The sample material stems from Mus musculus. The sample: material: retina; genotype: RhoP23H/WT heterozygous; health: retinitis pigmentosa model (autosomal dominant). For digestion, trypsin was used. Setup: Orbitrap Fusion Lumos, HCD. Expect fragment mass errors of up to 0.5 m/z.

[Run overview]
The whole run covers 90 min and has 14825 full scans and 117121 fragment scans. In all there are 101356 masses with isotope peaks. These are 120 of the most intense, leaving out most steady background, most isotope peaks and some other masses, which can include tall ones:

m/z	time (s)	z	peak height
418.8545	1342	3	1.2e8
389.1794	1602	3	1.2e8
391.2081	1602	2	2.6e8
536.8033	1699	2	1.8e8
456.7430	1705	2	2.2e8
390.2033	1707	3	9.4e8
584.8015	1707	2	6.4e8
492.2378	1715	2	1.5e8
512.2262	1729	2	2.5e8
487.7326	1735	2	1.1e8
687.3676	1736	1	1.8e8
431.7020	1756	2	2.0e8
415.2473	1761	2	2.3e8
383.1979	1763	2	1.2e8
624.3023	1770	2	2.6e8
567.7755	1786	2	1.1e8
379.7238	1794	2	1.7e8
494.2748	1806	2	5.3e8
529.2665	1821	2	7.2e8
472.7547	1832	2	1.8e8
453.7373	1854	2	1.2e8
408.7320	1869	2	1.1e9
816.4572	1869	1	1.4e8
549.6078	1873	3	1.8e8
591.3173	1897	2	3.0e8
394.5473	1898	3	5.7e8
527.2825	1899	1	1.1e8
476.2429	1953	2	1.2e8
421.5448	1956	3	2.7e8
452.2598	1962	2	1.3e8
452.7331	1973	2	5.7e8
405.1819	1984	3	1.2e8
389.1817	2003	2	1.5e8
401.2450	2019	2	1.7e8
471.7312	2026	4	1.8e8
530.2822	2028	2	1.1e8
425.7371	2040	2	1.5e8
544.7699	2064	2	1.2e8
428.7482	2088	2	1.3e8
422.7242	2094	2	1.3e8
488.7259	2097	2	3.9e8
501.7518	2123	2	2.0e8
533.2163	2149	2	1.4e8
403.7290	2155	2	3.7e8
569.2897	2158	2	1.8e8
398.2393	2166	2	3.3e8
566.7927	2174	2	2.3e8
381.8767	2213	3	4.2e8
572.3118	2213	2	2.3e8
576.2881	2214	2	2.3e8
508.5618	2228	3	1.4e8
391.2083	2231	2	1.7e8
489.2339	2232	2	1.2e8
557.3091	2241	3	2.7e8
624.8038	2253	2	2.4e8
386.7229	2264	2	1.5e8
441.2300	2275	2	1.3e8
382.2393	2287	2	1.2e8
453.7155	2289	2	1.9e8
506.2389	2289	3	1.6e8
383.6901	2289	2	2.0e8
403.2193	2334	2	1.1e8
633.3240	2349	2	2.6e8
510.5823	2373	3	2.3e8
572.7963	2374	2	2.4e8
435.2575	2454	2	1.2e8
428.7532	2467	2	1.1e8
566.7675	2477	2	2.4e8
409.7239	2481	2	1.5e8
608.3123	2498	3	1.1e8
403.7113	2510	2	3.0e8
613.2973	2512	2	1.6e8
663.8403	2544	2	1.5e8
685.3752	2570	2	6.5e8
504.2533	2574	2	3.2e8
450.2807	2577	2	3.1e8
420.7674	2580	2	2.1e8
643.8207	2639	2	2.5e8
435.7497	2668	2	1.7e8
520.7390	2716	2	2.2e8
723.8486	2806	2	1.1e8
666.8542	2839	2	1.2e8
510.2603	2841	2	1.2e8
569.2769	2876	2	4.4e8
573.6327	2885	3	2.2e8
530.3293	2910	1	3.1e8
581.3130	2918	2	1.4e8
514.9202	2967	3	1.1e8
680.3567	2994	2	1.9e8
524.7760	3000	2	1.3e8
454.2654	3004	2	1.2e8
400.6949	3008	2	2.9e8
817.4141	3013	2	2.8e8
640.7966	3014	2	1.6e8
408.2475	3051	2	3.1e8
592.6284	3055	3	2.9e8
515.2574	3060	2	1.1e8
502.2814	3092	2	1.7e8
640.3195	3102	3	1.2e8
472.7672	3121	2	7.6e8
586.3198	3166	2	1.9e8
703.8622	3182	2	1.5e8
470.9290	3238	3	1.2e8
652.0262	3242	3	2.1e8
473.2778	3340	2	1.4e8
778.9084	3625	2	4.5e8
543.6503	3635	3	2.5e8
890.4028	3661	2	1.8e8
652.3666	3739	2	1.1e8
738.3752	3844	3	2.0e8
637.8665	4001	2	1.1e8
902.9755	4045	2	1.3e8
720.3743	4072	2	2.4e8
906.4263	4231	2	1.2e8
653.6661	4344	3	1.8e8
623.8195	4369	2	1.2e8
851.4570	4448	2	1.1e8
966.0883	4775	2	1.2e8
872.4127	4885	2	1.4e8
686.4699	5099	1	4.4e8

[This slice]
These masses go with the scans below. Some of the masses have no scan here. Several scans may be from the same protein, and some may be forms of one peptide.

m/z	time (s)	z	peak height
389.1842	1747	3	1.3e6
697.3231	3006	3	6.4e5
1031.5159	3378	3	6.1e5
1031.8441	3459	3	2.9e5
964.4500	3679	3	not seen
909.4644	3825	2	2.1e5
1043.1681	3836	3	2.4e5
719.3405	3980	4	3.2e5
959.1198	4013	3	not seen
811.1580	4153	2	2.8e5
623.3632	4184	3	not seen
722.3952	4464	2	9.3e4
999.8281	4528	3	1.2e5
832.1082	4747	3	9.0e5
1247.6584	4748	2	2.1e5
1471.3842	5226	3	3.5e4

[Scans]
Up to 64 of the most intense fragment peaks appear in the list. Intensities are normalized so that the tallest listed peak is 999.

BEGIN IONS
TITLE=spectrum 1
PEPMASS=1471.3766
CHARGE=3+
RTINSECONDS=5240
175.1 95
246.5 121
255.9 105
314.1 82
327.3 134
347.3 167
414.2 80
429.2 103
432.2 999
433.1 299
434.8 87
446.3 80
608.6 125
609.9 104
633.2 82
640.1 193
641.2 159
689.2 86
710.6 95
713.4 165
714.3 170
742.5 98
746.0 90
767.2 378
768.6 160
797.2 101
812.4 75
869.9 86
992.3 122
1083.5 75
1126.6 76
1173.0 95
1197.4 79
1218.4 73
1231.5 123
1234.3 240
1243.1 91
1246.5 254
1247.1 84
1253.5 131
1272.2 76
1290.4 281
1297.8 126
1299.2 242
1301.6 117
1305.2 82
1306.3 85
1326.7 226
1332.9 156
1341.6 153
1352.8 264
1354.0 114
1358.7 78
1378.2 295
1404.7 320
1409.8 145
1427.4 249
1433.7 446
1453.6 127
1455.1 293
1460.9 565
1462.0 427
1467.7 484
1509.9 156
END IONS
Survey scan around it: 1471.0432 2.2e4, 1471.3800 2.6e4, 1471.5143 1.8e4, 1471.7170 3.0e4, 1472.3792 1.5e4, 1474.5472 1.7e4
Marked peaks: none made
Top candidate: not identified

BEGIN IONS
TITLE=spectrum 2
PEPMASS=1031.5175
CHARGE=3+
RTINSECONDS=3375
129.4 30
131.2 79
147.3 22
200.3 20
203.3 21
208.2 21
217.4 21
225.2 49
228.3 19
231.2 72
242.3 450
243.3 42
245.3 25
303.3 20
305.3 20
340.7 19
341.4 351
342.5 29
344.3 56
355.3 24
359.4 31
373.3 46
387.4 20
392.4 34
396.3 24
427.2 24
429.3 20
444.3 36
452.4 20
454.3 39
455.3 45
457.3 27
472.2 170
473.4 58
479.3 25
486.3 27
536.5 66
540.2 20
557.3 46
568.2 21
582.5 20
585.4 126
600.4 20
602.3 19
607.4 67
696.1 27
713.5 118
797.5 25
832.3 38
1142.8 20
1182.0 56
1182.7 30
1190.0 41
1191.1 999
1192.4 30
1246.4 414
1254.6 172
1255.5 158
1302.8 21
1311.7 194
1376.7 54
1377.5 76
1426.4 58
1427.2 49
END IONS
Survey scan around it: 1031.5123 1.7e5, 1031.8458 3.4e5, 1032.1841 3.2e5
Marked peaks: 147.3 y(1)+ +K, 305.3 y(3)+ +AS, 392.4 y(4)+ +S, 479.3 y(5)+ +S, 536.5 y(6)+ +G, 607.4 y(7)+ +A, 832.3 y(9)+ +PQ, 1191.1 y(23)++, 1376.7 y(26)++ +MIQ, 1426.4 y(27)++ +V, 242.3 b(2)+ +LQ, 341.4 b(3)+ +V, 472.2 b(4)+ +M, 585.4 b(5)+ +I, 713.5 b(6)+ +Q, 225.2 b(2)-NH3+, 454.3 b(4)-H2O+, 455.3 b(4)-NH3+, 1254.6 b(11)+ or y(24)++, 473.4 b(4)+ M+1
Top candidate: LQVMIQPSEDIVRPENGPEQPQAGSSASK
Confidence in the match: probable

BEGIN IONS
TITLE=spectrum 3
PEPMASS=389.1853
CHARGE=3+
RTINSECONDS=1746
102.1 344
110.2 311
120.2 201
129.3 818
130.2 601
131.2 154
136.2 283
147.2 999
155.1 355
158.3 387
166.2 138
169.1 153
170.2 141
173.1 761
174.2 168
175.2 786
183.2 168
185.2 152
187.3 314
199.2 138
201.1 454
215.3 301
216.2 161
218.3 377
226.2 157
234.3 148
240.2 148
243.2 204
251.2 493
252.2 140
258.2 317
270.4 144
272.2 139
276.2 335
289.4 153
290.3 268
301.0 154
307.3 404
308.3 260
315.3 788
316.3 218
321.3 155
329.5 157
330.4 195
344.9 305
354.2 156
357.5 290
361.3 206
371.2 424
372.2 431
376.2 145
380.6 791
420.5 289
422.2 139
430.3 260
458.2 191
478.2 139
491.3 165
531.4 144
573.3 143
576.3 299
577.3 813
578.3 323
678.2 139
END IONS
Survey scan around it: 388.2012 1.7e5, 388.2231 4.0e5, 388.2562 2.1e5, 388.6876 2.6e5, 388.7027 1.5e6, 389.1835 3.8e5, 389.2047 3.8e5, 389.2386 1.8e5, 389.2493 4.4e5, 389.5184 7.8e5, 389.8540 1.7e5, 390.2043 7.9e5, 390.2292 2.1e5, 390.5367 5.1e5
Marked peaks: 147.2 y(1)+ +K, 218.3 y(2)+ +A, 315.3 y(3)+ +P, 430.3 y(4)+ +D, 344.9 y(6)++ +EE, 380.6 y(7)++ +A, 478.2 b(4)+, 129.3 y(1)-H2O+, 251.2 a(2)+, 136.2 immonium Y
Top candidate: DYKAEEDPAK
Confidence in the match: likely

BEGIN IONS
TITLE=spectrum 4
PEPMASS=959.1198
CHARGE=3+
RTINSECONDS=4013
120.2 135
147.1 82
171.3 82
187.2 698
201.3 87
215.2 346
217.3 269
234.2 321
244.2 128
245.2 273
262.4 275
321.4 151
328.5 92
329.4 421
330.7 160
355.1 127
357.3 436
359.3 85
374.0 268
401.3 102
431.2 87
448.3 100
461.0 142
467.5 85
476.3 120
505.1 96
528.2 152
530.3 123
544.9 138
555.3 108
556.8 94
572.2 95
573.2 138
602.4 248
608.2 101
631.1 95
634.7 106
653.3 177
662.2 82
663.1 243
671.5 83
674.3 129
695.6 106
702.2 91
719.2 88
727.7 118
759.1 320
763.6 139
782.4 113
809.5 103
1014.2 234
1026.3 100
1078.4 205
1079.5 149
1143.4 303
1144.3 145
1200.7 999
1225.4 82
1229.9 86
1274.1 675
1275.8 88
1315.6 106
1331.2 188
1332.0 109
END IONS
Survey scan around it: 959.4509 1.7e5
Marked peaks: 147.1 y(1)+ +K, 357.3 y(3)+ +PL, 653.3 y(6)+ +PAQ, 809.5 y(7)+ +R, 555.3 y(9)++ +NW, 763.6 y(13)++, 1014.2 y(18)++, 1078.4 y(19)++ +E, 1143.4 y(20)++ +E, 215.2 b(2)+ +TL, 329.4 b(3)+ +N, 476.3 b(4)+ +F, 573.2 b(5)-NH3+, 187.2 a(2)+, 120.2 immonium F
Top candidate: TLNFNEEGDAEEAMVDNWRPAQPLK as its M+1 isotope
Confidence in the match: possible
Runners-up: TLNFN(deam)EEGDAEEAMVDNWRPAQPLK (unlikely)
Deamidation and a 13C precursor both add about 1 Da.

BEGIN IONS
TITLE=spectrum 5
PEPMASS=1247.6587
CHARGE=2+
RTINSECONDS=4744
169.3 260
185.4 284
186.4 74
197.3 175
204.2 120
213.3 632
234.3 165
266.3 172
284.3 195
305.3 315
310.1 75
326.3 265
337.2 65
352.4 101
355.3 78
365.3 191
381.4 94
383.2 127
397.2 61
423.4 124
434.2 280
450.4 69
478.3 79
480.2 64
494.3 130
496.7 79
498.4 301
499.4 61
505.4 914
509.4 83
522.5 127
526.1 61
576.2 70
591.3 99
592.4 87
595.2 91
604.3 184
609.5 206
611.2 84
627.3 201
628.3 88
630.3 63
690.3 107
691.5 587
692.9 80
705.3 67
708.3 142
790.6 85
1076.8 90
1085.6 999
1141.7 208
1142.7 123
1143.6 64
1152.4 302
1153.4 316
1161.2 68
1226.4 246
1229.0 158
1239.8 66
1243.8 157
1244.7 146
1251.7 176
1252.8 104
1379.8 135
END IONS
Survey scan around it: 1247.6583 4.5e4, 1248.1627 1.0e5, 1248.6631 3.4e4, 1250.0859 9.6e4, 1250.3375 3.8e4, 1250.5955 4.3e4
Marked peaks: 234.3 y(2)+ +SK, 305.3 y(3)+ +A, 434.2 y(4)+ +E, 505.4 y(5)+ +A, 604.3 y(6)+ +V, 691.5 y(7)+ +S, 1251.7 y(12)+, 1379.8 y(13)+ +Q, 1141.7 y(21)++, 213.3 b(2)+ +VI, 326.3 b(3)+ +L, 423.4 b(4)+ +P, 522.5 b(5)+ +V, 609.5 b(6)+ +S, 1243.8 b(11)+, 185.4 a(2)+, 1244.7 b(11)+ M+1, 1252.8 y(12)+ M+1
Top candidate: VILPVSVDEYQVGQLYSVAEASK
Confidence in the match: confident

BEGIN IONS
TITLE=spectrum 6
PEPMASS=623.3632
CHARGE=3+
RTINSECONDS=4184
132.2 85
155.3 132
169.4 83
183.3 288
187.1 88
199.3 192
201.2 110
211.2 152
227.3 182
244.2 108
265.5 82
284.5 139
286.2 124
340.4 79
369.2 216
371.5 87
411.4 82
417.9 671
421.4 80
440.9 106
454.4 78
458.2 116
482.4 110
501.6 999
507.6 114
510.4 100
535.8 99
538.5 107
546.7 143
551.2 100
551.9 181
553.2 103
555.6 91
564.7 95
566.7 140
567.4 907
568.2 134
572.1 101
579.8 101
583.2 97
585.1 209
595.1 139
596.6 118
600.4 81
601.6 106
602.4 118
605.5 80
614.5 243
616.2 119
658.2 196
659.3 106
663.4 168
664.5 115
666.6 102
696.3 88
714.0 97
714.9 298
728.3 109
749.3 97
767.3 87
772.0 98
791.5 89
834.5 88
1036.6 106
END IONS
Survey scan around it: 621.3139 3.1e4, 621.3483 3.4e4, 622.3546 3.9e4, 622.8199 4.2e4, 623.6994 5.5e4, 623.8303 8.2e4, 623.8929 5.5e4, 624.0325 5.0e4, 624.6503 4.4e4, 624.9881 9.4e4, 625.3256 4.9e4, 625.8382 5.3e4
Marked peaks: 567.4 y(5)+, 834.5 y(8)+ +PGL, 417.9 y(8)++, 551.2 y(11)++ +PGL, 538.5 y(16)+++, 369.2 b(4)+, 482.4 b(5)+ +L, 553.2 b(6)+ +A, 666.6 b(7)+ +L, 767.3 b(8)+ +T, 566.7 b(12)++, 595.1 b(13)++ +G, 454.4 a(5)+
Top candidate: APSLLALTPGLPGLPASHR
Confidence in the match: confident

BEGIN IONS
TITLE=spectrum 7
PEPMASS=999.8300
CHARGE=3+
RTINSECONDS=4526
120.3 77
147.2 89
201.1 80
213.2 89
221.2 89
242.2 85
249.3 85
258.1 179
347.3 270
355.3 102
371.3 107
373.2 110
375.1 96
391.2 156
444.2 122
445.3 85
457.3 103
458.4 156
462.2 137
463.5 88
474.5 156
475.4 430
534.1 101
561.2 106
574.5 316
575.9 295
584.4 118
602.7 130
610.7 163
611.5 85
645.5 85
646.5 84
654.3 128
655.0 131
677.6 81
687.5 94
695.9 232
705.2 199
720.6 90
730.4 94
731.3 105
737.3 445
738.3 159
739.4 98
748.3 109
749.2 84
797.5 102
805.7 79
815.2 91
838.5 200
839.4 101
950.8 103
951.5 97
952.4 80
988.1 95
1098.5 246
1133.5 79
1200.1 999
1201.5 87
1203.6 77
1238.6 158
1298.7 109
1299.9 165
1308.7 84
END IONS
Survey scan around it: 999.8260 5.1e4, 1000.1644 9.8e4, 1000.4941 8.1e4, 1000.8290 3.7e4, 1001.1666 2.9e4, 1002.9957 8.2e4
Marked peaks: 147.2 y(1)+ +K, 347.3 y(3)+ +SL, 475.4 y(4)+ +Q, 574.5 y(5)+ +V, 737.3 y(6)+ +Y, 838.5 y(7)+ +T, 1098.5 y(9)+ +FI, 1200.1 y(10)+ +T, 1298.7 y(11)+ +V, 258.1 b(2)+ +QE, 371.3 b(3)+ +L, 584.4 b(10)++, 1238.6 b(11)+ +A, 815.2 b(15)++, 950.8 b(18)++ +AVT, 242.2 y(2)-H2O+, 457.3 y(4)-H2O+, 458.4 y(4)-NH3+, 805.7 b(15)-H2O++, 1203.6 b(22)-H2O++, 951.5 y(8)+ or b(8)+, 120.3 immonium F, 738.3 y(6)+ M+1, 839.4 y(7)+ M+1
Top candidate: QELEQHSVDTASTSDAVTFITYVQSLK
Confidence in the match: confident

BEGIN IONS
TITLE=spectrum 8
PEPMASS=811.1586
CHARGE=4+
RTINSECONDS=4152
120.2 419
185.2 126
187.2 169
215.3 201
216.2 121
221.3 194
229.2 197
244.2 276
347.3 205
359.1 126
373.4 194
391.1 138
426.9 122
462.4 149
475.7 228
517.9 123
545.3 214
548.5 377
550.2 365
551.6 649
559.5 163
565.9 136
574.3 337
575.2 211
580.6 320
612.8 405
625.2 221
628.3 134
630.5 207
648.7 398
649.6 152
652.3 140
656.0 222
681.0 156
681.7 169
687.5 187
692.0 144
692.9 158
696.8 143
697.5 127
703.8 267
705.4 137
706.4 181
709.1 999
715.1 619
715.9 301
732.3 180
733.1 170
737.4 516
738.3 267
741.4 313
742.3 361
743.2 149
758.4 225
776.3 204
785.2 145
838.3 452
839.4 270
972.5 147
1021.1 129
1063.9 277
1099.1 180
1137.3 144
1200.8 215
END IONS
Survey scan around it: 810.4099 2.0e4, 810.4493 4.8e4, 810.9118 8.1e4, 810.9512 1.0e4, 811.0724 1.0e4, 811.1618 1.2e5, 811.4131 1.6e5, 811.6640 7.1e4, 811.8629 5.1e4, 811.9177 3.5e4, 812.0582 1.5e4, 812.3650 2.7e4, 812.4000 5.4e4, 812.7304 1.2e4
Marked peaks: 347.3 y(3)+ +SLK, 574.3 y(5)+ +VQ, 737.4 y(6)+ +Y, 838.3 y(7)+ +T, 244.2 b(2)+ +SR, 548.5 b(9)++, 741.4 b(13)++, 648.7 b(18)+++, 681.7 b(19)+++ +V, 715.1 b(20)+++ +T, 120.2 immonium F, 738.3 y(6)+ M+1, 839.4 y(7)+ M+1
Top candidate: SRQELEQHSVDTASTSDAVTFITYVQSLK as its M+1 isotope
Confidence in the match: likely
Runners-up: SRQELEQ(deam)HSVDTASTSDAVTFITYVQSLK (unlikely); SRQ(deam)ELEQHSVDTASTSDAVTFITYVQSLK (unlikely)

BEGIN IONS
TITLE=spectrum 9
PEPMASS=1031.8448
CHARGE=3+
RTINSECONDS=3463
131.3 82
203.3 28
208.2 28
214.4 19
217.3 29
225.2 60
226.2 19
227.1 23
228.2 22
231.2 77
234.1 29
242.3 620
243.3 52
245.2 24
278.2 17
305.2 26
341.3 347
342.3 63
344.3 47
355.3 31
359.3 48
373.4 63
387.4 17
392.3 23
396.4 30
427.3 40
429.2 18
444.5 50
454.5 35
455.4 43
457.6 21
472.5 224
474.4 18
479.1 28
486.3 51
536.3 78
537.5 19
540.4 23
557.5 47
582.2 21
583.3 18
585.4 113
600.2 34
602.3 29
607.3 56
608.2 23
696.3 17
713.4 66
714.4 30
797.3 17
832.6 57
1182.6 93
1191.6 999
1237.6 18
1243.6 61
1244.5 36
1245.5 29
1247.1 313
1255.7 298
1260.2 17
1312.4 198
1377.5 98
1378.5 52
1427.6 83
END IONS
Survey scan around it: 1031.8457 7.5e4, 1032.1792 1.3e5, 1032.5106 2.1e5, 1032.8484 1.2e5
Relative to scan 2, the neutral mass is about 0.98 Da heavier. Shared peaks include scan 2's b(4)+, b(5)+, b(6)+, y(3)+, y(4)+, y(6)+, y(7)+ and y(9)+.
Marked peaks: 234.1 y(2)+ +SK, 305.2 y(3)+ +A, 392.3 y(4)+ +S, 536.3 y(6)+ +GS, 607.3 y(7)+ +A, 832.6 y(9)+ +PQ, 1243.6 y(13)+, 1377.5 y(26)++, 242.3 b(2)+ +LQ, 341.3 b(3)+ +V, 472.5 b(4)+ +M, 585.4 b(5)+ +I, 713.4 b(6)+ +Q, 217.3 y(2)-NH3+, 225.2 b(2)-NH3+, 455.4 b(4)-NH3+, 608.2 y(7)+ M+1, 714.4 b(6)+ M+1, 1244.5 y(13)+ M+1
Top candidate: LQVMIQPSEDIVRPEN(deam)GPEQPQAGSSASK
Confidence in the match: likely
Runners-up: LQVMIQ(deam)PSEDIVRPENGPEQPQAGSSASK (unlikely)
The site of the modification is ambiguous.

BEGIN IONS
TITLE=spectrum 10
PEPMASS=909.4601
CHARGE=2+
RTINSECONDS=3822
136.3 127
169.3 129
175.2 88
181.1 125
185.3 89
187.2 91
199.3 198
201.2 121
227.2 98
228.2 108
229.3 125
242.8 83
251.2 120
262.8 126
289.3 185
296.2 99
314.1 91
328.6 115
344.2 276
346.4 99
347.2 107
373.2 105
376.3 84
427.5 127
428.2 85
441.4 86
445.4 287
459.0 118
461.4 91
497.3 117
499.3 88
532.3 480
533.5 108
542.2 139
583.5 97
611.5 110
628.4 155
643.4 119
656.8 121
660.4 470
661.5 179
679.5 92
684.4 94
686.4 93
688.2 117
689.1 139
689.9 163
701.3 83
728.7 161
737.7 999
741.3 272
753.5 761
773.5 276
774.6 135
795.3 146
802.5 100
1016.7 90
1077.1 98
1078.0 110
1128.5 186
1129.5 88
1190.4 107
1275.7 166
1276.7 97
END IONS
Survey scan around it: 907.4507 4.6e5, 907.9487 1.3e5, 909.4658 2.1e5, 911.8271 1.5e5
Marked peaks: 175.2 y(1)+ +R, 289.3 y(2)+ +N, 445.4 y(4)+ +GV, 532.3 y(5)+ +S, 660.4 y(6)+ +Q, 773.5 y(7)+ +L, 1016.7 y(9)+ +N(deam)Q, 737.7 y(13)++, 229.3 b(2)+ +VE, 344.2 b(3)+ +D, 441.4 b(4)+ +P, 542.2 b(5)+ +T, 802.5 b(7)+ +FL, 643.4 y(6)-NH3+, 201.2 a(2)+, 661.5 y(6)+ M+1, 774.6 y(7)+ M+1
Top candidate: VEDPTFLN(deam)QLQSGVNR
Confidence in the match: possible
Runners-up: VEDPTFLNQ(deam)LQSGVNR (unlikely); VEDPTFLNQLQSGVNR as its M+1 isotope (unlikely); VEDPTFLNQLQ(deam)SGVNR (unlikely)

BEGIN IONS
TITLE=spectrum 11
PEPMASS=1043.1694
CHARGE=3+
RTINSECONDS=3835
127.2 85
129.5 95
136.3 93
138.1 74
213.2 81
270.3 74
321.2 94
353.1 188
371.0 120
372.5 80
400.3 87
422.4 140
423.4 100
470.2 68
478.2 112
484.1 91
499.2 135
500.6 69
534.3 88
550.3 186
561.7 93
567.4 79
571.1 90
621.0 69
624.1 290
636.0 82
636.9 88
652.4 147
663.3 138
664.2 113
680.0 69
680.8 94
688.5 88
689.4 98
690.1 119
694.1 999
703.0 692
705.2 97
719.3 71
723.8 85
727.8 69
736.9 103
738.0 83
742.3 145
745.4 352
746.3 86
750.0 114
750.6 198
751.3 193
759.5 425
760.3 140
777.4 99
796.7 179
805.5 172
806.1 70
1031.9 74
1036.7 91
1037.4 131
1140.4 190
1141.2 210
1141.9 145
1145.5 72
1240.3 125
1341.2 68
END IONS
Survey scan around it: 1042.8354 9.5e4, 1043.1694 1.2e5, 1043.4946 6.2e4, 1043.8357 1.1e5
Marked peaks: 321.2 y(3)+ +SSK, 422.4 y(4)+ +T, 550.3 y(5)+ +Q, 663.3 y(6)+ +I, 777.4 y(7)+ +N, 1140.4 y(10)+ +FDT, 805.5 y(15)++, 400.3 b(4)+, 499.2 b(5)+ +V, 1145.5 b(9)+, 652.4 b(11)++ +TG, 703.0 b(12)++ +T, 759.5 b(13)++ +L, 624.1 b(10)++ or b(17)-H2O+++, 750.6 b(20)+++ or b(13)-H2O++
Top candidate: KGDVVHC(cam)WYTGTLPDGTVFDTNIQTSSK as its M+1 isotope
Confidence in the match: probable

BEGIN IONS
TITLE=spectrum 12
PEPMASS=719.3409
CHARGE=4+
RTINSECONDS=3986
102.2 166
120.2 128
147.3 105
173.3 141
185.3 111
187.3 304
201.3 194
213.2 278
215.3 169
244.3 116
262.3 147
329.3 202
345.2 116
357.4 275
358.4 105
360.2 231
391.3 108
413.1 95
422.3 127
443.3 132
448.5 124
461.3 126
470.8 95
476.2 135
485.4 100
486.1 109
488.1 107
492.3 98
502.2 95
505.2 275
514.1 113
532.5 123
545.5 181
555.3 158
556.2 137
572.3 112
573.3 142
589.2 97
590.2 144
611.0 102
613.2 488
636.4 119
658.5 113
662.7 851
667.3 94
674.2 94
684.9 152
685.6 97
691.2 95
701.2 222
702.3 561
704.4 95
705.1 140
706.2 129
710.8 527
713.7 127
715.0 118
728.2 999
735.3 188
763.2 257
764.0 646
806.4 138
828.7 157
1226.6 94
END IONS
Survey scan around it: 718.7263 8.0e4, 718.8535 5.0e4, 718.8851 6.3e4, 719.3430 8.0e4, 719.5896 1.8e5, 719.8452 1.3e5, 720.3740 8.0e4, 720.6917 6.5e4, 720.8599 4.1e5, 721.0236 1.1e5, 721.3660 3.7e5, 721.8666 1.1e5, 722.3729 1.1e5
Marked peaks: 147.3 y(1)+ +K, 357.4 y(3)+ +PL, 485.4 y(4)+ +Q, 613.2 y(10)++, 662.7 y(11)++ +V, 728.2 y(12)++ +M, 215.3 b(2)+ +TL, 329.3 b(3)+ +N, 476.2 b(4)+ +F, 590.2 b(5)+ +N, 710.8 b(13)++, 573.3 b(5)-NH3+, 187.3 a(2)+, 120.2 immonium F
Top candidate: TLNFNEEGDAEEAMVDNWRPAQPLK
Confidence in the match: confident

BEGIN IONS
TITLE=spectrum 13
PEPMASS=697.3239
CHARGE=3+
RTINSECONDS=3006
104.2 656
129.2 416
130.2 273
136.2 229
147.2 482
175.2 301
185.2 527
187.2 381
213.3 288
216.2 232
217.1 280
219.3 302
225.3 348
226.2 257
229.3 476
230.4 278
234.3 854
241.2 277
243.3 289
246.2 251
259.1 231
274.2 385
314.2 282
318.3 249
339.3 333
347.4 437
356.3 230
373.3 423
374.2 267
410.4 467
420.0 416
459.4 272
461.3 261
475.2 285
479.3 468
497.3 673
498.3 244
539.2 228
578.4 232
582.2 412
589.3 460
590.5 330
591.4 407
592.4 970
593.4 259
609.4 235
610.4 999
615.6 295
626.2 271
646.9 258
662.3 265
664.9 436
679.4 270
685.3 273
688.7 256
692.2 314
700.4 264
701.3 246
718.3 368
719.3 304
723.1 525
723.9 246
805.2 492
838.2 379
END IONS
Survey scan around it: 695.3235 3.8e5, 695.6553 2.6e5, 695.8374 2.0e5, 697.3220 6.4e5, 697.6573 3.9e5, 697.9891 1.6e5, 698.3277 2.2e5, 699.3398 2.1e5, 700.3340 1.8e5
Marked peaks: none made
Top candidate: unassigned

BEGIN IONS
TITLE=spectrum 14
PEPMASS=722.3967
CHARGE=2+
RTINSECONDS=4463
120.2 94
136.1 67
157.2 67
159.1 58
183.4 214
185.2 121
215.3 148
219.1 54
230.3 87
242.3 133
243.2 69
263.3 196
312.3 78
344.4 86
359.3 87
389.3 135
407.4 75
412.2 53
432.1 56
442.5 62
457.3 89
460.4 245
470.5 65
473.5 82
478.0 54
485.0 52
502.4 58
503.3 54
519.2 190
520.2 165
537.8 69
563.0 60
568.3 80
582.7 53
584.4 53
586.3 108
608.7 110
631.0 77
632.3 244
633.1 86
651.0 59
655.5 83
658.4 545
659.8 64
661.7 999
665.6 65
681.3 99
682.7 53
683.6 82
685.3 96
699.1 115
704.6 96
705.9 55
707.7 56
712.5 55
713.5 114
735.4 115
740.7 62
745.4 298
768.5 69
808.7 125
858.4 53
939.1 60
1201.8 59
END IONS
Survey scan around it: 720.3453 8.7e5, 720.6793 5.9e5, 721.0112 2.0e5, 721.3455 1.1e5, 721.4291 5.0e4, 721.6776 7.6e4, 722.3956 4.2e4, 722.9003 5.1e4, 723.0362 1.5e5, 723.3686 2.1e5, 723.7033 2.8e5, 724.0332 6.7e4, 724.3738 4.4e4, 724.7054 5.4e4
Marked peaks: 359.3 y(3)+ +PSR, 519.2 y(4)+ +C(cam), 632.3 y(5)+ +L, 745.4 y(6)+ +L, 858.4 y(7)+ +L, 586.3 b(5)+, 157.2 y(1)-H2O+, 568.3 b(5)-H2O+, 681.3 b(6)-H2O+, 713.5 precursor-H2O++, 633.1 y(5)+ M+1
Top candidate: ELTELLLLC(cam)PSR
Confidence in the match: confident

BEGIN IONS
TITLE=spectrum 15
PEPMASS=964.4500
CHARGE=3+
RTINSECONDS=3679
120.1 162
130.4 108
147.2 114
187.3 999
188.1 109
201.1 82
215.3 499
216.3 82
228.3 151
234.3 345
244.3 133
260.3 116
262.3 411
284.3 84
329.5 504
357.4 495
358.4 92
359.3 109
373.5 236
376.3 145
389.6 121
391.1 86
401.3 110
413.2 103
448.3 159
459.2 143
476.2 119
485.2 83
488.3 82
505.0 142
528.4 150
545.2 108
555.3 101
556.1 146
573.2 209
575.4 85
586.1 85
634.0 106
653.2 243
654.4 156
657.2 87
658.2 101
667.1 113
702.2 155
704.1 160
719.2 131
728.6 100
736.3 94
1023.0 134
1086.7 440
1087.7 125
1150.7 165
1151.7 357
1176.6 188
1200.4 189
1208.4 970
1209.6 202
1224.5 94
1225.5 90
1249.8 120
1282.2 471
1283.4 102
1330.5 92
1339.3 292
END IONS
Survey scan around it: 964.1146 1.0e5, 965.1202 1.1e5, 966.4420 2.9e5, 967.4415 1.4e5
Marked peaks: 147.2 y(1)+ +K, 260.3 y(2)+ +L, 357.4 y(3)+ +P, 1224.5 y(10)+, 736.3 y(12)++ +M(ox)V, 1086.7 y(19)++, 1208.4 y(21)++ +NE, 215.3 b(2)+ +TL, 329.5 b(3)+ +N, 476.2 b(4)+ +F, 187.3 a(2)+, 485.2 y(4)+ or y(12)-H2O+++, 120.1 immonium F, 358.4 y(3)+ M+1, 1225.5 y(10)+ M+1
Top candidate: TLNFNEEGDAEEAM(ox)VDNWRPAQPLK as its M+1 isotope
Confidence in the match: possible
Runners-up: TLNFN(deam)EEGDAEEAM(ox)VDNWRPAQPLK (unlikely); TLNFNEEGDAEEAM(ox)VDN(deam)WRPAQPLK (unlikely)

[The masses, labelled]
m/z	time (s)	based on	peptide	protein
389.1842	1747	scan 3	DYKAEEDPAK (uncertain)	Pitpna, if the peptide is right
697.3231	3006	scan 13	unknown	-
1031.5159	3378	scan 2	LQVMIQPSEDIVRPENGPEQPQAGSSASK	Slc6a1
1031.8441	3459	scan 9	LQVMIQPSEDIVRPEN(deam)GPEQPQAGSSASK (uncertain)	Slc6a1, if the peptide is right
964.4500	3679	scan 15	TLNFNEEGDAEEAM(ox)VDNWRPAQPLK as its M+1 isotope (uncertain)	Ca2, if the peptide is right
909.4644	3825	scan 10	VEDPTFLN(deam)QLQSGVNR (modification uncertain)	Dync1h1
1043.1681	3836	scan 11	KGDVVHC(cam)WYTGTLPDGTVFDTNIQTSSK as its M+1 isotope	Fkbp3
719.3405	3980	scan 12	TLNFNEEGDAEEAMVDNWRPAQPLK	Ca2
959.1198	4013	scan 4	TLNFNEEGDAEEAMVDNWRPAQPLK as its M+1 isotope (uncertain)	Ca2, if the peptide is right
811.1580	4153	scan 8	SRQELEQHSVDTASTSDAVTFITYVQSLK as its M+1 isotope (modification uncertain)	Dync1h1
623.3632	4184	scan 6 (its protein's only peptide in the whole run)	APSLLALTPGLPGLPASHR	Vax2 (rests on one peptide)
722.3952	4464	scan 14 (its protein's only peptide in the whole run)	ELTELLLLC(cam)PSR	Prdm8 (rests on one peptide)
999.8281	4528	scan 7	QELEQHSVDTASTSDAVTFITYVQSLK	Dync1h1
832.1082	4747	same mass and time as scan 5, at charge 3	VILPVSVDEYQVGQLYSVAEASK	Pitpna
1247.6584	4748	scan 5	VILPVSVDEYQVGQLYSVAEASK	Pitpna
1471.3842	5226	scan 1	unknown	-

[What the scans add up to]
- Scans 7, 8 and 10: 3 peptides of Cytoplasmic dynein 1 heavy chain 1 (Dync1h1, Q9JHU4). These scans cover residues 234-249 and 1147-1175 of its 4644 residues.